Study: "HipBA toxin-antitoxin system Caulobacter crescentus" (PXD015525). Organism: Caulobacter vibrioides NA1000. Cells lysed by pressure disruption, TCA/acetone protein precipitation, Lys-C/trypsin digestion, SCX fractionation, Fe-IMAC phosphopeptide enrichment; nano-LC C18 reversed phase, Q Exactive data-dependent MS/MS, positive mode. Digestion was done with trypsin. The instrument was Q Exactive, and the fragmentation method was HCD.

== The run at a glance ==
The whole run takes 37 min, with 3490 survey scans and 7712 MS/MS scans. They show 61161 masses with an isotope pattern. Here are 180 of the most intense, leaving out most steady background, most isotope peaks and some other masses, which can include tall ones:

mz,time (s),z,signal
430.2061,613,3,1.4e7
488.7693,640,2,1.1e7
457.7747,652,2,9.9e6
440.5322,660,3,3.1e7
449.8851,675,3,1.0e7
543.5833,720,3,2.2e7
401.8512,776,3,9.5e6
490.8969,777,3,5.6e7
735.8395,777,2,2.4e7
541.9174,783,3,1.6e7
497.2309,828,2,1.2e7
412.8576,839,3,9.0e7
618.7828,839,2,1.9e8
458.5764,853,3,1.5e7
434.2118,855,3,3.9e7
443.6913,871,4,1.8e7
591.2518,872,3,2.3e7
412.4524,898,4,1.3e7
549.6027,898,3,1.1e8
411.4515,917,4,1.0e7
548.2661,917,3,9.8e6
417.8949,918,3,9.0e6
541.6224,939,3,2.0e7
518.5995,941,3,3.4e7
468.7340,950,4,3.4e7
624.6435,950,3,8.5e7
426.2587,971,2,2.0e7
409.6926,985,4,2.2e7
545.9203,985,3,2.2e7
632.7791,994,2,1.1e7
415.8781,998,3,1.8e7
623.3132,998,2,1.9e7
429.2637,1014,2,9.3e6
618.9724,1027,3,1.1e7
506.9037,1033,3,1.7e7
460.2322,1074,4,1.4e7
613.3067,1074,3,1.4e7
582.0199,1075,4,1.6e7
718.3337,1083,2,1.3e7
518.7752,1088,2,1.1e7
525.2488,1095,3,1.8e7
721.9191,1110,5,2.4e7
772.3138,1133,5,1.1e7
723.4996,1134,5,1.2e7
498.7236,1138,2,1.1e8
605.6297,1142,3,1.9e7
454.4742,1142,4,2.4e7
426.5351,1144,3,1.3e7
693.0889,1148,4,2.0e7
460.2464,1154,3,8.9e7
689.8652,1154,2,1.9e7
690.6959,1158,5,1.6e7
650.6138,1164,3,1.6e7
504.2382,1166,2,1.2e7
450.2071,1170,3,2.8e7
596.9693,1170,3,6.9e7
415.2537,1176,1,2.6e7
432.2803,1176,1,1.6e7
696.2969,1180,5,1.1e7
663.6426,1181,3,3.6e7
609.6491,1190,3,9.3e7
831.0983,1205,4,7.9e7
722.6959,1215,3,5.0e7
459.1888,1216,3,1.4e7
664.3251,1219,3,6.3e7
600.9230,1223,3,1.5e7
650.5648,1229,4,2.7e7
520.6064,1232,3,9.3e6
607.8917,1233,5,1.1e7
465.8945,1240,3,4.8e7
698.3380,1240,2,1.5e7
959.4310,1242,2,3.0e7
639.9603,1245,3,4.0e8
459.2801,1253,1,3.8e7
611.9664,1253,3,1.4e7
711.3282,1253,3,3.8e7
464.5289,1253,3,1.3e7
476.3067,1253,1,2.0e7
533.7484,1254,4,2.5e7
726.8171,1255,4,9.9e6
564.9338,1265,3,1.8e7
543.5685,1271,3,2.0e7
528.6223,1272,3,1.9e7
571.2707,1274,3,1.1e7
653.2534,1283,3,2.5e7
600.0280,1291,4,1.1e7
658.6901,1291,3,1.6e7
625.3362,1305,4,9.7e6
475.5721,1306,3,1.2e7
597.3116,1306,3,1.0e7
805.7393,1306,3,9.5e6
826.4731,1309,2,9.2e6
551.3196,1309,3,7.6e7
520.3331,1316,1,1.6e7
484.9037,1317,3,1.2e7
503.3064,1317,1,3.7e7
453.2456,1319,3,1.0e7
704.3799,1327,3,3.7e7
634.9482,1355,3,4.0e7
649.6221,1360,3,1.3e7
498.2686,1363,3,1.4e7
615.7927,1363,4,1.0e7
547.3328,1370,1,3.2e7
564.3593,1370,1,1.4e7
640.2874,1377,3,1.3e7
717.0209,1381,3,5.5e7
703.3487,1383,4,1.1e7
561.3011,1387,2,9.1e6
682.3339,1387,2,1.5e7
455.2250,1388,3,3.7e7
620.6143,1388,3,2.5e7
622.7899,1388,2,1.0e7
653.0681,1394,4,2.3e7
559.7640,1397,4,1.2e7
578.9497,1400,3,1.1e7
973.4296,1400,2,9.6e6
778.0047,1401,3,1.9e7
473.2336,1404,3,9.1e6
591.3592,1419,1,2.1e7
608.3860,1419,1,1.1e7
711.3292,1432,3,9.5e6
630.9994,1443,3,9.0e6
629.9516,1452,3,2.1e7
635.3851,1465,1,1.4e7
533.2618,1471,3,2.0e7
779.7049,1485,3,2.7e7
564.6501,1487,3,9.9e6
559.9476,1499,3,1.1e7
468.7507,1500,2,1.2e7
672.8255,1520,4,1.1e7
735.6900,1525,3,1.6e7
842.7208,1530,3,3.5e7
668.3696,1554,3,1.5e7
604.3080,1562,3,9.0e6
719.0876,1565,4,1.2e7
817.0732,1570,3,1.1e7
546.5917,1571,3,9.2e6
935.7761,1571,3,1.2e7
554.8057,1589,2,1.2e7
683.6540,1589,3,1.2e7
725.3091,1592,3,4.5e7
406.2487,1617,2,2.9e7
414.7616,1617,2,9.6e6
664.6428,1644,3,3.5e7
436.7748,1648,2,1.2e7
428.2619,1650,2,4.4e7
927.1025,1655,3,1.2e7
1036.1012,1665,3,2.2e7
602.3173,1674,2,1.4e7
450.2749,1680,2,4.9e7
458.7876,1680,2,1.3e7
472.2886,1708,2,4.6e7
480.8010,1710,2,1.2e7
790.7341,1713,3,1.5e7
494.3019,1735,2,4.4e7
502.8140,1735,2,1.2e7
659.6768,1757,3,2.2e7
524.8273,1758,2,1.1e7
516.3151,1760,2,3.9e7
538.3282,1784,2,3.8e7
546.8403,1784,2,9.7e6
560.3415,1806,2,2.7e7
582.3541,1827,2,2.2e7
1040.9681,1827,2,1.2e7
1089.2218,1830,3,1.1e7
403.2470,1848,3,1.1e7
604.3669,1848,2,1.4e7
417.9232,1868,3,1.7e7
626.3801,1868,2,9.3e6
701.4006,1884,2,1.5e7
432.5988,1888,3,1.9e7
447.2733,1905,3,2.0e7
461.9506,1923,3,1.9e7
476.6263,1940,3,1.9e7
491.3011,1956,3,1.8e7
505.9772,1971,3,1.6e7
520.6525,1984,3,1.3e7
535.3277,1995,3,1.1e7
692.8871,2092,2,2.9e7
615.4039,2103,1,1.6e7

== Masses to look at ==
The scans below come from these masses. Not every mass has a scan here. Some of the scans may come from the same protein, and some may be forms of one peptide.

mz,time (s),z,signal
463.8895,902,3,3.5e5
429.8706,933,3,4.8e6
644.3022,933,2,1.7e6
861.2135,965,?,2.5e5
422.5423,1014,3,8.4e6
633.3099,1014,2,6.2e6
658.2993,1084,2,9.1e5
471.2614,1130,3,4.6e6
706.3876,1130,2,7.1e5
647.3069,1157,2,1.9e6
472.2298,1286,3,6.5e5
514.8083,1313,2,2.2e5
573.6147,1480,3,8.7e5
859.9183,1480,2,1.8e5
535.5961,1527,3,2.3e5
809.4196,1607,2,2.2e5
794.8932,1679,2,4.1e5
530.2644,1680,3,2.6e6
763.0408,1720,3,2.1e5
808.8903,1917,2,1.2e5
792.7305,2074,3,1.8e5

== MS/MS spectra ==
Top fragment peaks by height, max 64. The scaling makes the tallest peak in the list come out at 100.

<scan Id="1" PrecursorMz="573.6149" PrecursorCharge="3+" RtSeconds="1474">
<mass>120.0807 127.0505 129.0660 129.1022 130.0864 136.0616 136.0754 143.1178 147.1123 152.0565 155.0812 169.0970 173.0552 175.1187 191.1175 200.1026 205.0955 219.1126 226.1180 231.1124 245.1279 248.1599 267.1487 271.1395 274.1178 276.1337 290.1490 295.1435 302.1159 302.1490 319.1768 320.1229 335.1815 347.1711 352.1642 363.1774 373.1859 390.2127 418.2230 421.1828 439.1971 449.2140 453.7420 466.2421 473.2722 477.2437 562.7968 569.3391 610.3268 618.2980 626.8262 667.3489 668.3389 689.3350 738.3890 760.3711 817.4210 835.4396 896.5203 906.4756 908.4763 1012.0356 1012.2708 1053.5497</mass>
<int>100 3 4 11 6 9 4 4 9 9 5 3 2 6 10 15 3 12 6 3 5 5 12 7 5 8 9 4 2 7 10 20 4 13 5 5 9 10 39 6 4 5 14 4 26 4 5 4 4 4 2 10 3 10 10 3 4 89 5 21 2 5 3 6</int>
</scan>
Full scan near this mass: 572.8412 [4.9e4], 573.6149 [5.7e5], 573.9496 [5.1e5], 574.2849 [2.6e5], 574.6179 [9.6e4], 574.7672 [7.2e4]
Fragment matches: y1 +K 147.11; y5 473.27; y6 +H 610.33; y7 +G 667.35; y8 +A 738.39; y9 +P 835.44; y9++ 418.22; y10 +A 906.48; y10++ 453.74; y11 +F 1053.55; y12++ +A 562.80; y14++ +GA 626.83; b2 +GD 173.06; b3 +F 320.12; y1-H2O 129.10; y1-NH3 130.09; y9-H2O 817.42; b3-H2O 302.12; int GA 129.07; int AP 169.10; int AF-CO 191.12; int GAA 200.10; int FG 205.10; int AF 219.11; int PAG 226.12; int FF-CO 267.15; int FGA 276.13; int AAF 290.15; int FF 295.14; int FGAA 347.17; int FFG 352.16; int PAGH 363.18; imm F 120.08
Suggested sequence: GDFFGAAFAPAGHPSAAK - firm
From: Aminopeptidase (CCNA_02933, A0A0H3CBT6)

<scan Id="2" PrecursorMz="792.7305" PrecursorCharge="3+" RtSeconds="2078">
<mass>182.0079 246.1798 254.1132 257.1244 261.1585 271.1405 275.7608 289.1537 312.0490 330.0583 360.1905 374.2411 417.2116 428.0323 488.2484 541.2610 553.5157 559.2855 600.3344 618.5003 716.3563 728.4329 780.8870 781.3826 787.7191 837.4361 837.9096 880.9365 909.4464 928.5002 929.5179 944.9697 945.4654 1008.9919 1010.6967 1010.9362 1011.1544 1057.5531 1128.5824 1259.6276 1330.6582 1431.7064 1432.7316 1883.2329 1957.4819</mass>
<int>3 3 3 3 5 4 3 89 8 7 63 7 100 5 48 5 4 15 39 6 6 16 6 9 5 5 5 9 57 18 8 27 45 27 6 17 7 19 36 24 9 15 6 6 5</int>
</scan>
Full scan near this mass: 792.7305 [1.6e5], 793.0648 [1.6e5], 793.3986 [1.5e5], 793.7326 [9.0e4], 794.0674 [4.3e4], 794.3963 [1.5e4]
Fragment matches: y2 +VK 246.18; y4 +GA 374.24; y6 +PE 600.33; y7 +K 728.43; y9 +AE 928.50; y10 +E 1057.55; y11 +A 1128.58; y12 +M 1259.63; y13 +A 1330.66; y14 +T 1431.71; y14++ 716.36; y15++ +E 780.89; y17++ +SL 880.94; y18++ +G 909.45; y19++ +A 944.97; y21++ +GA 1008.99; b2 +(fo)-LF 289.15; b3 +A 360.19; b4 +G 417.21; b5 +A 488.25; b6 +A 559.29; b10 945.47; b2-H2O 271.14; a2 261.16; int GAAG 257.12; y15++ iso1 781.38
Suggested sequence: (fo)-LFAGAAGSLETAMAEAEKPEGAVK - good
From: Aminopeptidase (CCNA_02933, A0A0H3CBT6)

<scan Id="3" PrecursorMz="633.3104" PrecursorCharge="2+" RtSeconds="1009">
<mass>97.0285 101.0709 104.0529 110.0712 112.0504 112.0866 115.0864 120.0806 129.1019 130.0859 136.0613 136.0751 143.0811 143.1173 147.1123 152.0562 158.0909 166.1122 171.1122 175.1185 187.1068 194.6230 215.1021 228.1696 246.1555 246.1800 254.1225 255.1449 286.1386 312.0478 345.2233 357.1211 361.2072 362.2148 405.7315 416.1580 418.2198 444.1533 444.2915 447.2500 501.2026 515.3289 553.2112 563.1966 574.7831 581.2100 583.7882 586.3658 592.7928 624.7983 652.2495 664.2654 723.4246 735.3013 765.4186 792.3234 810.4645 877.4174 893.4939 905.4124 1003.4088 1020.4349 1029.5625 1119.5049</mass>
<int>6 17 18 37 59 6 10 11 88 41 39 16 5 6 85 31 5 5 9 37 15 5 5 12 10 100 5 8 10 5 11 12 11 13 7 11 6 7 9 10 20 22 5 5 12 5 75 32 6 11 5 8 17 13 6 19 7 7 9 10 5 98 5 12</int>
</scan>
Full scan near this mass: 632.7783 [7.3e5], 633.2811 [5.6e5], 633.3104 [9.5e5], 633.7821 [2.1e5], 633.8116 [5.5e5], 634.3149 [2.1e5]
Fragment matches: y1 +K 147.11; y2 +V 246.18; y3 +D 361.21; y7 765.42; b4 501.20; b5 +Y 664.27; b6 +A 735.30; b7 +G 792.32; b8 +L 905.41; b9 +D 1020.43; b10 +V 1119.50; y1-H2O 129.10; y1-NH3 130.09; y2-H2O 228.17; b2-NH3 254.12; b9-NH3 1003.41; a8 877.42; p-NH3++ 624.80; int GLD 286.14; imm R-NH3 112.09; imm Y 136.08
Suggested sequence: NRDDYAGLDVK - firm
From: Aminopeptidase (CCNA_02933, A0A0H3CBT6)

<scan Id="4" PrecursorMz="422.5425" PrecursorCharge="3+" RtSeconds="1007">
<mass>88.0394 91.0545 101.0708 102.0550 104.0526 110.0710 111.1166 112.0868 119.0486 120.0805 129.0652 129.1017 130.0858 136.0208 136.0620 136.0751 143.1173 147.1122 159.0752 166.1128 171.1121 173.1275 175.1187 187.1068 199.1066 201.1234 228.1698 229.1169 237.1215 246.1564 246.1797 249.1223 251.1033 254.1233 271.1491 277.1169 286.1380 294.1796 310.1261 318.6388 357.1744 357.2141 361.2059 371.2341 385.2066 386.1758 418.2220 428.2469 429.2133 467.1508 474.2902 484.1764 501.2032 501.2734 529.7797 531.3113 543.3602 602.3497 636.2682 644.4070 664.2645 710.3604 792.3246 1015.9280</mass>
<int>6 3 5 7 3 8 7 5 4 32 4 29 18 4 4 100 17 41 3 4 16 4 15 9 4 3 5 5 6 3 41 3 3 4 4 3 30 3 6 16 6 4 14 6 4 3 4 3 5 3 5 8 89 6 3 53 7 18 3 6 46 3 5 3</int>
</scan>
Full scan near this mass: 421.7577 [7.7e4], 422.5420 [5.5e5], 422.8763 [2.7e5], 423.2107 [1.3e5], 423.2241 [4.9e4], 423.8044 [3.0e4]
The same neutral mass as scan 3, at another charge and at about the same time. The peaks in common include scan 3's b4, b5, b7, y1, y2 and y3.
Fragment matches: y1 +K 147.11; y2 +V 246.18; y3 +D 361.21; y4 +L 474.29; y5 +G 531.31; y6 +A 602.35; b2 +NR 271.15; b3 +D 386.18; b4 +D 501.20; b4++ 251.10; b5 +Y 664.26; b7 +AG 792.32; y1-H2O 129.10; y1-NH3 130.09; y2-H2O 228.17; b2-NH3 254.12; b4-NH3 484.18; a5 636.27; int AG-CO 101.07; int AG 129.07; int GL-CO 143.12; int GL 171.11; int LD-CO 201.12; int LD 229.12; int GLD 286.14; int AGLD 357.17; int GLDV 385.21; imm D 88.04; imm R-NH3 112.09; imm Y 136.08
Suggested sequence: NRDDYAGLDVK - firm
From: Aminopeptidase (CCNA_02933, A0A0H3CBT6)

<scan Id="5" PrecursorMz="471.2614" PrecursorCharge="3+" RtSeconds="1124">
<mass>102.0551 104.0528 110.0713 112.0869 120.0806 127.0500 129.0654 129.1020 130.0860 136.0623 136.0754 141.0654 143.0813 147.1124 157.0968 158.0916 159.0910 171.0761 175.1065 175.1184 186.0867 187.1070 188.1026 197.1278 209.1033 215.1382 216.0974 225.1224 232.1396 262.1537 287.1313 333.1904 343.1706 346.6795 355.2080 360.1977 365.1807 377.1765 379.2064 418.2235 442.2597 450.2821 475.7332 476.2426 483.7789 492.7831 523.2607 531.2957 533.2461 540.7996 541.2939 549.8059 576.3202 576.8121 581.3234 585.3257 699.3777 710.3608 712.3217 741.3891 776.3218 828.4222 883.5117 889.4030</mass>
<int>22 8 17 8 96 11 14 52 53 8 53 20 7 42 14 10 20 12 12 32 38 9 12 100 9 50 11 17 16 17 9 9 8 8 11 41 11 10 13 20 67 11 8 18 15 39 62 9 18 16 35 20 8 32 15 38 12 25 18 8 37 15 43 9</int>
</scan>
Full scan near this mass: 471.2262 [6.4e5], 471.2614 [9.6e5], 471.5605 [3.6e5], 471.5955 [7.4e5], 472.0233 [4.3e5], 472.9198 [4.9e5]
Fragment matches: y1 +K 147.11; y2 +W 333.19; y4 +PT 531.30; y7 +PVR 883.51; y7++ 442.26; y8++ +T 492.78; y9++ +N 549.81; y10++ +A 585.33; y1-H2O 129.10; y1-NH3 130.09; y8-H2O++ 483.78; y9-H2O++ 540.80; y9-NH3++ 541.29; y10-H2O++ 576.32; y10-NH3++ 576.81; b2-H2O 225.12; a1 102.06; a2 215.14; int RPT 355.21; int PVRP 450.28; imm R-NH3 112.09; imm W 159.09
Suggested sequence: ELANTPVRPTWK - firm
From: Aminopeptidase (CCNA_02933, A0A0H3CBT6)

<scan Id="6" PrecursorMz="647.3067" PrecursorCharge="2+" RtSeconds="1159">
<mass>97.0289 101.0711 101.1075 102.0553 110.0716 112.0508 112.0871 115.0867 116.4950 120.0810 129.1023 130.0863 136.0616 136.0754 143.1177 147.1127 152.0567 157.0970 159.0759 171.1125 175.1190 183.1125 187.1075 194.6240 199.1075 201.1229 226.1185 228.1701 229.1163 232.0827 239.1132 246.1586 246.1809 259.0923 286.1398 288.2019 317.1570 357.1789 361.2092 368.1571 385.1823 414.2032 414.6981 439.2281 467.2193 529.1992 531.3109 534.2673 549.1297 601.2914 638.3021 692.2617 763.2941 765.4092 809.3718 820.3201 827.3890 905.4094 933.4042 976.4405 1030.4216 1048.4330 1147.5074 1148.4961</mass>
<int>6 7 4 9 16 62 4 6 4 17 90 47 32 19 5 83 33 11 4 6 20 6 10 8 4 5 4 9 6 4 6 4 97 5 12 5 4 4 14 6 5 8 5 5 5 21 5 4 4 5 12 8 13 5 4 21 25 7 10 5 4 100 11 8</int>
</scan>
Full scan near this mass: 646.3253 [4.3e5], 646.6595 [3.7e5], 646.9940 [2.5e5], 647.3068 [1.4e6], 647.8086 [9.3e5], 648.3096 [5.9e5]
Relative to scan 3, this peptide measures about 27.99 Da heavier. The peaks in common include that scan's y1, y2, y3 and y7. Moved by the same mass: scan 3's b4 to 529.20, b5 to 692.26, b6 to 763.29, b7 to 820.32, b8 to 933.40.
Fragment matches: y1 +K 147.11; y2 +V 246.18; y3 +D 361.21; y5 +GL 531.31; y7 +YA 765.41; b4 529.20; b5 +Y 692.26; b6 +A 763.29; b7 +G 820.32; b8 +L 933.40; b9 +D 1048.43; b10 +V 1147.51; y1-H2O 129.10; y1-NH3 130.09; y2-H2O 228.17; b9-H2O 1030.42; a8 905.41; p-H2O++ 638.30; int GL-CO 143.12; int GL 171.11; int LD-CO 201.12; int LD 229.12; int GLD 286.14; int AGLD 357.18; imm K 101.11; imm R-NH3 112.09; imm Y 136.08
Suggested sequence: (fo)-NRDDYAGLDVK - fair
From: Aminopeptidase (CCNA_02933, A0A0H3CBT6), if the peptide is right

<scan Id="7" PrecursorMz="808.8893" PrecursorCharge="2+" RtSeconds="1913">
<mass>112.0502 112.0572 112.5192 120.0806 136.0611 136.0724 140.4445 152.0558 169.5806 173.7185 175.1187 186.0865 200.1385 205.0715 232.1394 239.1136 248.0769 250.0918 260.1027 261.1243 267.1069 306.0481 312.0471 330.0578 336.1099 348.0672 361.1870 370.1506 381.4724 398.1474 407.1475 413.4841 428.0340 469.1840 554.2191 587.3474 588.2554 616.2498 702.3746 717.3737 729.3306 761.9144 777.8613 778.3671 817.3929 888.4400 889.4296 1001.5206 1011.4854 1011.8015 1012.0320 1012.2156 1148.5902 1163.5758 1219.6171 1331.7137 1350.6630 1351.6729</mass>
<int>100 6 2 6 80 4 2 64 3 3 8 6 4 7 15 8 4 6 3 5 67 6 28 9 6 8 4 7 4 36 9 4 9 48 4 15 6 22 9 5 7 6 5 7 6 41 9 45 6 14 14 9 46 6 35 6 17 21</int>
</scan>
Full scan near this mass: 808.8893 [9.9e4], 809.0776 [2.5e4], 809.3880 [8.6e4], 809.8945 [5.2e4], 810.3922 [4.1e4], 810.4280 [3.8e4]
Fragment matches: y1 +R 175.12; y2 +G 232.14; y5 +LLE 587.35; y6 +D 702.37; y7 +D 817.39; y8 +A 888.44; y9 +L 1001.52; y10 +F 1148.59; y11 +A 1219.62; y12 +M 1350.66; b2 +(fo)-TH 267.11; b3 +M 398.15; b4 +A 469.18; b5 +F 616.25; b6 +L 729.33; a2 239.11; a3 370.15; a5 588.26; imm F 120.08; y12 iso1 1351.67
Suggested sequence: (fo)-THMAFLADDLLEGR - good
From: Aminopeptidase (CCNA_02933, A0A0H3CBT6)

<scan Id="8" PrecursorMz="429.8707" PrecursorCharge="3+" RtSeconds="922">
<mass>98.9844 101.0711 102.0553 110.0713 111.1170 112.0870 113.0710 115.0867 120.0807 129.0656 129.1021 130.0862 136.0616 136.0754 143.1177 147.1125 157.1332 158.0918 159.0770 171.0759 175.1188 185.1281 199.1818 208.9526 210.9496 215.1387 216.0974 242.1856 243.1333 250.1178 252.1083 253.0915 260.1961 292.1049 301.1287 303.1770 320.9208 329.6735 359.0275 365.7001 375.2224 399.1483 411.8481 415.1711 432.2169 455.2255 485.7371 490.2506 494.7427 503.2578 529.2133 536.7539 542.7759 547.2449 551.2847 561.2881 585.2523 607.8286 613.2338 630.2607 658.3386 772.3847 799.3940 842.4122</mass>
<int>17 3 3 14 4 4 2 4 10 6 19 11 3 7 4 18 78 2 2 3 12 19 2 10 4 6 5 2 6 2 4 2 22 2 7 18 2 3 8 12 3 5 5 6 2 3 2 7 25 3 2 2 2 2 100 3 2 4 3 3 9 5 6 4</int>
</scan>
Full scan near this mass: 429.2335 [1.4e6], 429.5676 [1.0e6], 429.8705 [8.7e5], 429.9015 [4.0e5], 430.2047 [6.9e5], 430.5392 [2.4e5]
Fragment matches: y1 +K 147.11; y2 +L 260.20; y3 +D 375.22; y4 +D 490.25; y5 +A 561.29; y6 +P 658.34; y6++ 329.67; y7 +N 772.38; y8++ +H 455.23; y9++ +Y 536.75; b2 +TN 216.10; b5 +YHN 630.26; y1-H2O 129.10; y1-NH3 130.09; y2-H2O 242.19; b5-NH3 613.23; int PADD 399.15; int NYH 415.17; int NYHN 529.21; imm H 110.07; imm Y 136.08
Suggested sequence: TNYHNPADDLK - firm
From: Aminopeptidase (CCNA_02933, A0A0H3CBT6)

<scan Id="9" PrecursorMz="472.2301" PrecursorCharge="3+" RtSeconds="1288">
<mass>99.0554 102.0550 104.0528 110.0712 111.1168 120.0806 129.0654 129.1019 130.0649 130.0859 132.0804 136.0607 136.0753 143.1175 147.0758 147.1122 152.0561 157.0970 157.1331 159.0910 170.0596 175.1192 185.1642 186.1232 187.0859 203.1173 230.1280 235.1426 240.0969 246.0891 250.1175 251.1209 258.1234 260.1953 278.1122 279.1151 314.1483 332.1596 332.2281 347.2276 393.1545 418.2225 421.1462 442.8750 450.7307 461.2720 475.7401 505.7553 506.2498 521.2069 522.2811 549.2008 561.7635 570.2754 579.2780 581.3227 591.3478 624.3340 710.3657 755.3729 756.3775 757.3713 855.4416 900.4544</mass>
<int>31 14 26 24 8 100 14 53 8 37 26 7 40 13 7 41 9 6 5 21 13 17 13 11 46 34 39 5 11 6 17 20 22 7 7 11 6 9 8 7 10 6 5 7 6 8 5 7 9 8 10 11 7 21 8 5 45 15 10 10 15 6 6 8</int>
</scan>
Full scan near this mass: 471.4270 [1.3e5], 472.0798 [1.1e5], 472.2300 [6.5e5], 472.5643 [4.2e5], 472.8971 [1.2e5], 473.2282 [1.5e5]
Fragment matches: y1 +K 147.11; y2 +I 260.20; y3 +S 347.23; y5 +PF 591.35; y8 +DGH 900.45; y8++ 450.73; y10++ +EQ 579.28; b2 +AW 258.12; y1-H2O 129.10; y1-NH3 130.09; y9-H2O++ 505.76; y9-NH3++ 506.25; y10-H2O++ 570.28; a2 230.13; int PFS-H2O 314.15; int PFS 332.16; imm E 102.06; imm H 110.07; imm F 120.08; imm W 159.09
Suggested sequence: AWEQDGHPFSIK - firm
From: STAS domain protein (CCNA_00440, A0A0H3C3R0)

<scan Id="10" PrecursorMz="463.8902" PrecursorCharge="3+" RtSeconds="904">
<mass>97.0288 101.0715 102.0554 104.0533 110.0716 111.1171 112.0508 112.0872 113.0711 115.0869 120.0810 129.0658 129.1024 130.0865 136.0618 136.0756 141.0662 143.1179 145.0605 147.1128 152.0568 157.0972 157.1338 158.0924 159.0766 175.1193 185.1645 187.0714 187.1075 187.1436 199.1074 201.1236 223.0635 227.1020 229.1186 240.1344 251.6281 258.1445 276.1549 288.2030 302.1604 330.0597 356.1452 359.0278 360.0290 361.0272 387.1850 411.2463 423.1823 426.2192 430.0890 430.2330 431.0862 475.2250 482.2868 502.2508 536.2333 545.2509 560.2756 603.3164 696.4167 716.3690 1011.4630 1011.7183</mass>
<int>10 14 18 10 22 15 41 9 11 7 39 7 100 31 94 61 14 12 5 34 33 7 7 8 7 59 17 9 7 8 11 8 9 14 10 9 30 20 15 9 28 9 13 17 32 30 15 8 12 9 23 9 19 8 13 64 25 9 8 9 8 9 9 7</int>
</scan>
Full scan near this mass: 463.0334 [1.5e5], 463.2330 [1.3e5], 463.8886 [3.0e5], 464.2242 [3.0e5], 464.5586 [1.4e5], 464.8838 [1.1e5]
Fragment matches: no assignments
Suggested sequence: unassigned

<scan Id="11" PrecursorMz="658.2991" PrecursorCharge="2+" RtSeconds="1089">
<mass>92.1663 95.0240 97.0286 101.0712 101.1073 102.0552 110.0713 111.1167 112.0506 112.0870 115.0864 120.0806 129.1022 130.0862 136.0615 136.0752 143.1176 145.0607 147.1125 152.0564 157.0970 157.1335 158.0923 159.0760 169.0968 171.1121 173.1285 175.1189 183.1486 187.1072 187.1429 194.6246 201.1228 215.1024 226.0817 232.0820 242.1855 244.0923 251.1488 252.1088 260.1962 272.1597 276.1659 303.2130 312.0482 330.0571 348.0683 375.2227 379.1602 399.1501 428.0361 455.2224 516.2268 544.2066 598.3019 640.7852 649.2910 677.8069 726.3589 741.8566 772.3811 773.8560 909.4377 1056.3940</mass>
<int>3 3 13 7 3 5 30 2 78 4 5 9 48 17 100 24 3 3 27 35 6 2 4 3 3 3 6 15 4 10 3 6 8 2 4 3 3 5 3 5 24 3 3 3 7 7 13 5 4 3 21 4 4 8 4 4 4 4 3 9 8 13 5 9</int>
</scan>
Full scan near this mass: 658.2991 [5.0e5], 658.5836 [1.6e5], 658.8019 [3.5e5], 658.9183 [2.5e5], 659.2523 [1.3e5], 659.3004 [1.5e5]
Compared with scan 8, the neutral mass is about 27.99 Da heavier. Recurring here: that scan's y1, y2, y3, y7 and y8++. Shifted by that mass: scan 8's b2 to 244.09.
Fragment matches: y1 +K 147.11; y2 +L 260.20; y3 +D 375.22; y7 772.38; y8 +H 909.44; y8++ 455.22; b2 +(fo)-TN 244.09; b9 1056.39; y1-H2O 129.10; y1-NH3 130.09; y2-H2O 242.19; b2-H2O 226.08; a1 102.06; a3 379.16; p-H2O++ 649.29; int PADD 399.15; imm K 101.11; imm H 110.07; imm Y 136.08
Suggested sequence: (fo)-TNYHNPADDLK - good
From: Aminopeptidase (CCNA_02933, A0A0H3CBT6)

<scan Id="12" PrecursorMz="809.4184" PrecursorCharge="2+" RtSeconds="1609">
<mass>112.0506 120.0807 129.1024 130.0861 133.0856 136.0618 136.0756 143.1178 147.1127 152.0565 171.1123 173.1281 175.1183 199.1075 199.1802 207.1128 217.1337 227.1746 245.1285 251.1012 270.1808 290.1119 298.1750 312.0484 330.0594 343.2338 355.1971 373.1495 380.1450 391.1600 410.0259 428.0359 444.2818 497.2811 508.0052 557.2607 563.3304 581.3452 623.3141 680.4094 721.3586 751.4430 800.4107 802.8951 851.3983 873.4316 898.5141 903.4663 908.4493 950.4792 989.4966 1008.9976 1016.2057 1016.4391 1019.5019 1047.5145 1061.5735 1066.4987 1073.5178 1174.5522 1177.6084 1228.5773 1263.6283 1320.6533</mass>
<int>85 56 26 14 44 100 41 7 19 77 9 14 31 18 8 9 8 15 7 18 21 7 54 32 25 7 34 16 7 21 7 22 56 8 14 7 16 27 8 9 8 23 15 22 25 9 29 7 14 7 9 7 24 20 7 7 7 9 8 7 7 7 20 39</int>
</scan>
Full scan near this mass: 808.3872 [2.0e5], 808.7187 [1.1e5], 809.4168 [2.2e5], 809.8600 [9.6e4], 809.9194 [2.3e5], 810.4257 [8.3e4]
Fragment matches: y1 +K 147.11; y4 +PTV 444.28; y5 +H 581.35; y6 +V 680.41; y7 +A 751.44; y8 +F 898.51; y9 +Y 1061.57; y11 +SD 1263.63; y12 +G 1320.65; b2 +(fo)-GL 199.11; b3 +V 298.18; b4 +G 355.20; b6 +SD 557.26; b11 1174.55; y1-H2O 129.10; y1-NH3 130.09; y5-H2O 563.33; y11-H2O++ 623.31; a2 171.11; a3 270.18; p-H2O++ 800.41; imm F 120.08; imm Y 136.08
Suggested sequence: (fo)-GLVGSDYFAVHPTVK - good
From: Aminopeptidase (CCNA_02933, A0A0H3CBT6)

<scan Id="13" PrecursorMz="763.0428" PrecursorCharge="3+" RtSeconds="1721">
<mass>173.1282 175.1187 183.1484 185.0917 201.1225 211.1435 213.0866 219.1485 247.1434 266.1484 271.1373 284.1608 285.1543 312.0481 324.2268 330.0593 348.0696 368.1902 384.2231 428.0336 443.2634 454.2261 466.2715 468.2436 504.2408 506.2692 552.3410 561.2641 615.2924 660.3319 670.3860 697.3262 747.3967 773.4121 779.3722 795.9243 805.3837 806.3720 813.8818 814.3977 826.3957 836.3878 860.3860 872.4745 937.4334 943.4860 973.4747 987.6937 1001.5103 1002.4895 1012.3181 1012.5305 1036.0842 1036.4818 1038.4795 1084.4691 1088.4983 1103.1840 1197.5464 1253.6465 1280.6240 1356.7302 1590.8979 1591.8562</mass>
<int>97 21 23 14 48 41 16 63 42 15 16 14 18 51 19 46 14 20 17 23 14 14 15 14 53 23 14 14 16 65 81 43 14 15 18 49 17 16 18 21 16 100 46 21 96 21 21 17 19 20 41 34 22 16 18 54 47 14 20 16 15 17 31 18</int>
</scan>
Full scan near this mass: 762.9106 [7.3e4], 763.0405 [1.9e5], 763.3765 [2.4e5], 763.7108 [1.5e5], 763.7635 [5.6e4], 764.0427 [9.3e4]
Fragment matches: y7 779.37; y8 +G 836.39; y9 +T 937.43; y10 +M(ox) 1084.47; y11 +L 1197.55; y15++ 814.40; b2 +FV 247.14; b4 +EQ 504.24; b5 +G 561.26; b6 +V 660.33; b9 +PSV 943.49; y12-CH4SO 1280.62; y15-H2O++ 805.38; a2 219.15; int VPS-H2O 266.15; int VPS 284.16; int QGV 285.15
Suggested sequence: FVEQGVPSVFLM(ox)TGFQNGGEK - firm
From: Aminopeptidase (CCNA_02933, A0A0H3CBT6)

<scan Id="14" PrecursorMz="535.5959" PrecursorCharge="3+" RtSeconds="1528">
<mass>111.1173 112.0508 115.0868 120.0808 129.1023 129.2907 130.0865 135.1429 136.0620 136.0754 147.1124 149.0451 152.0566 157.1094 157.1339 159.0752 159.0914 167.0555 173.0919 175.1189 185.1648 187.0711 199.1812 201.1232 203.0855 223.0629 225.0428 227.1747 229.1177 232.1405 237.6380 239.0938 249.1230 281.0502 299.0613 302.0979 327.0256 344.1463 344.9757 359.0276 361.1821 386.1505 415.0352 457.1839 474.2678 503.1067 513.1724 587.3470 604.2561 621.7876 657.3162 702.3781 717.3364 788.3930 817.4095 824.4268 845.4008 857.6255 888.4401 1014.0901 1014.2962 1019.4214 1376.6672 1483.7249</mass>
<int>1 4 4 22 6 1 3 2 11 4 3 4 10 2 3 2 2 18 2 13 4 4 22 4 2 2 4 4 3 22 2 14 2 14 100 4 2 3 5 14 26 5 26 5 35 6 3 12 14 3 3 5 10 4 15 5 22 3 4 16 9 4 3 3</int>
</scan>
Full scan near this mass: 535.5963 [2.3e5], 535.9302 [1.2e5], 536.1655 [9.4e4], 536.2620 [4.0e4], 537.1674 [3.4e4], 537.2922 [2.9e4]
Relative to scan 7, the neutral mass is about 12.00 Da lighter. Shared peaks include that scan's y1, y2, y5, y6, y7 and y8. Shifted by that mass: that scan's b3 to 386.15, b4 to 457.18, b5 to 604.26, b6 to 717.34.
Fragment matches: y1 +R 175.12; y2 +G 232.14; y3 +E 361.18; y4 +L 474.27; y4++ 237.64; y5 +L 587.35; y6 +D 702.38; y7 +D 817.41; y8 +A 888.44; b3 +THM(ox) 386.15; b4 +A 457.18; b5 +F 604.26; b6 +L 717.34; y1-H2O 157.11; int ADD 302.10; int DDL 344.15; imm F 120.08
Suggested sequence: THM(ox)AFLADDLLEGR - firm
From: Aminopeptidase (CCNA_02933, A0A0H3CBT6)

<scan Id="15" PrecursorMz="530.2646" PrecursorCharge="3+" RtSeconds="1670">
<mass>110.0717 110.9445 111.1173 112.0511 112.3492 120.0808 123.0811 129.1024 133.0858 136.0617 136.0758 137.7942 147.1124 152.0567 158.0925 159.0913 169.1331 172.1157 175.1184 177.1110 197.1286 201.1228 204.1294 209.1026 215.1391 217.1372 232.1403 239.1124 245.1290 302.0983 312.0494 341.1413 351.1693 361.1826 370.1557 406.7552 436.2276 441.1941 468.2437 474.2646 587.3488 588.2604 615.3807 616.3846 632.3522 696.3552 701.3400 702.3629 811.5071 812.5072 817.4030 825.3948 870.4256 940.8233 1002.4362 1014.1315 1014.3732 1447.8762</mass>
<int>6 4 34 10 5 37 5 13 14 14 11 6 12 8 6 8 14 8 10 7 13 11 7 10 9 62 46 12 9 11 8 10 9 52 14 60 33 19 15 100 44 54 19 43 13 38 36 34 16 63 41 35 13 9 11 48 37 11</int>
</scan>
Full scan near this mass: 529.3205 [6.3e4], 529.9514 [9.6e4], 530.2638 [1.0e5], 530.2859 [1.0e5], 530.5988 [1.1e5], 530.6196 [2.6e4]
Compared with scan 14, the neutral mass is about 15.99 Da lighter. The peaks in common include that scan's y1, y2, y3, y4, y5 and y7. Shifted by that mass: that scan's b3 to 370.16, b4 to 441.19, b5 to 588.26, b6 to 701.34.
Fragment matches: y1 +R 175.12; y2 +G 232.14; y3 +E 361.18; y4 +L 474.26; y5 +L 587.35; y7 +DD 817.40; b2 +TH 239.11; b3 +M 370.16; b4 +A 441.19; b5 +F 588.26; b6 +L 701.34; b6++ 351.17; b9 +ADD 1002.44; y1-NH3 158.09; y8-H2O 870.43; int ADD 302.10; imm H 110.07; imm F 120.08
Suggested sequence: THMAFLADDLLEGR - firm
From: Aminopeptidase (CCNA_02933, A0A0H3CBT6)
Probable second peptide in the scan: AHGGLITLEDLASYK (3+), giving y1 147.11; b2 209.10; b5 436.23; y4 468.24; y6 696.36; y7 825.39

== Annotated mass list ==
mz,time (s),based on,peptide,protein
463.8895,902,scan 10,not assigned,-
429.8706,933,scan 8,TNYHNPADDLK,Aminopeptidase (A0A0H3CBT6)
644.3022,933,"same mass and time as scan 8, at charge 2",TNYHNPADDLK,Aminopeptidase (A0A0H3CBT6)
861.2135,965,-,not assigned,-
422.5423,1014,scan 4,NRDDYAGLDVK,Aminopeptidase (A0A0H3CBT6)
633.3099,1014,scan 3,NRDDYAGLDVK,Aminopeptidase (A0A0H3CBT6)
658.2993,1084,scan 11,(fo)-TNYHNPADDLK,Aminopeptidase (A0A0H3CBT6)
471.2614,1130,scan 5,ELANTPVRPTWK,Aminopeptidase (A0A0H3CBT6)
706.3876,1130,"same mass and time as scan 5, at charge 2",ELANTPVRPTWK,Aminopeptidase (A0A0H3CBT6)
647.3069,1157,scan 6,(fo)-NRDDYAGLDVK (uncertain),"Aminopeptidase (A0A0H3CBT6), if the peptide is right"
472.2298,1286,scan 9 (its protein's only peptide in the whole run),AWEQDGHPFSIK,STAS domain protein (A0A0H3C3R0) (rests on one peptide)
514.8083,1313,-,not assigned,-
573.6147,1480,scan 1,GDFFGAAFAPAGHPSAAK,Aminopeptidase (A0A0H3CBT6)
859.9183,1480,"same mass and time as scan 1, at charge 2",GDFFGAAFAPAGHPSAAK,Aminopeptidase (A0A0H3CBT6)
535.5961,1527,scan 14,THM(ox)AFLADDLLEGR,Aminopeptidase (A0A0H3CBT6)
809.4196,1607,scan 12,(fo)-GLVGSDYFAVHPTVK,Aminopeptidase (A0A0H3CBT6)
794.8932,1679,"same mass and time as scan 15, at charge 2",THMAFLADDLLEGR,Aminopeptidase (A0A0H3CBT6)
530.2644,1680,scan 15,THMAFLADDLLEGR,Aminopeptidase (A0A0H3CBT6)
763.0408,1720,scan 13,FVEQGVPSVFLM(ox)TGFQNGGEK,Aminopeptidase (A0A0H3CBT6)
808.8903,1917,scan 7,(fo)-THMAFLADDLLEGR,Aminopeptidase (A0A0H3CBT6)
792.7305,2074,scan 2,(fo)-LFAGAAGSLETAMAEAEKPEGAVK,Aminopeptidase (A0A0H3CBT6)

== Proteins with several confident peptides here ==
- Scans 1, 2, 3, 4, 5, 7, 8, 11, 12, 13, 14 and 15: 8 peptides of Aminopeptidase (CCNA_02933, A0A0H3CBT6). These scans cover residues 58-71, 168-178, 274-297, 402-416, 482-502, 510-520, 541-552 and 554-571 of its 571 residues. Scan 6 may belong here too.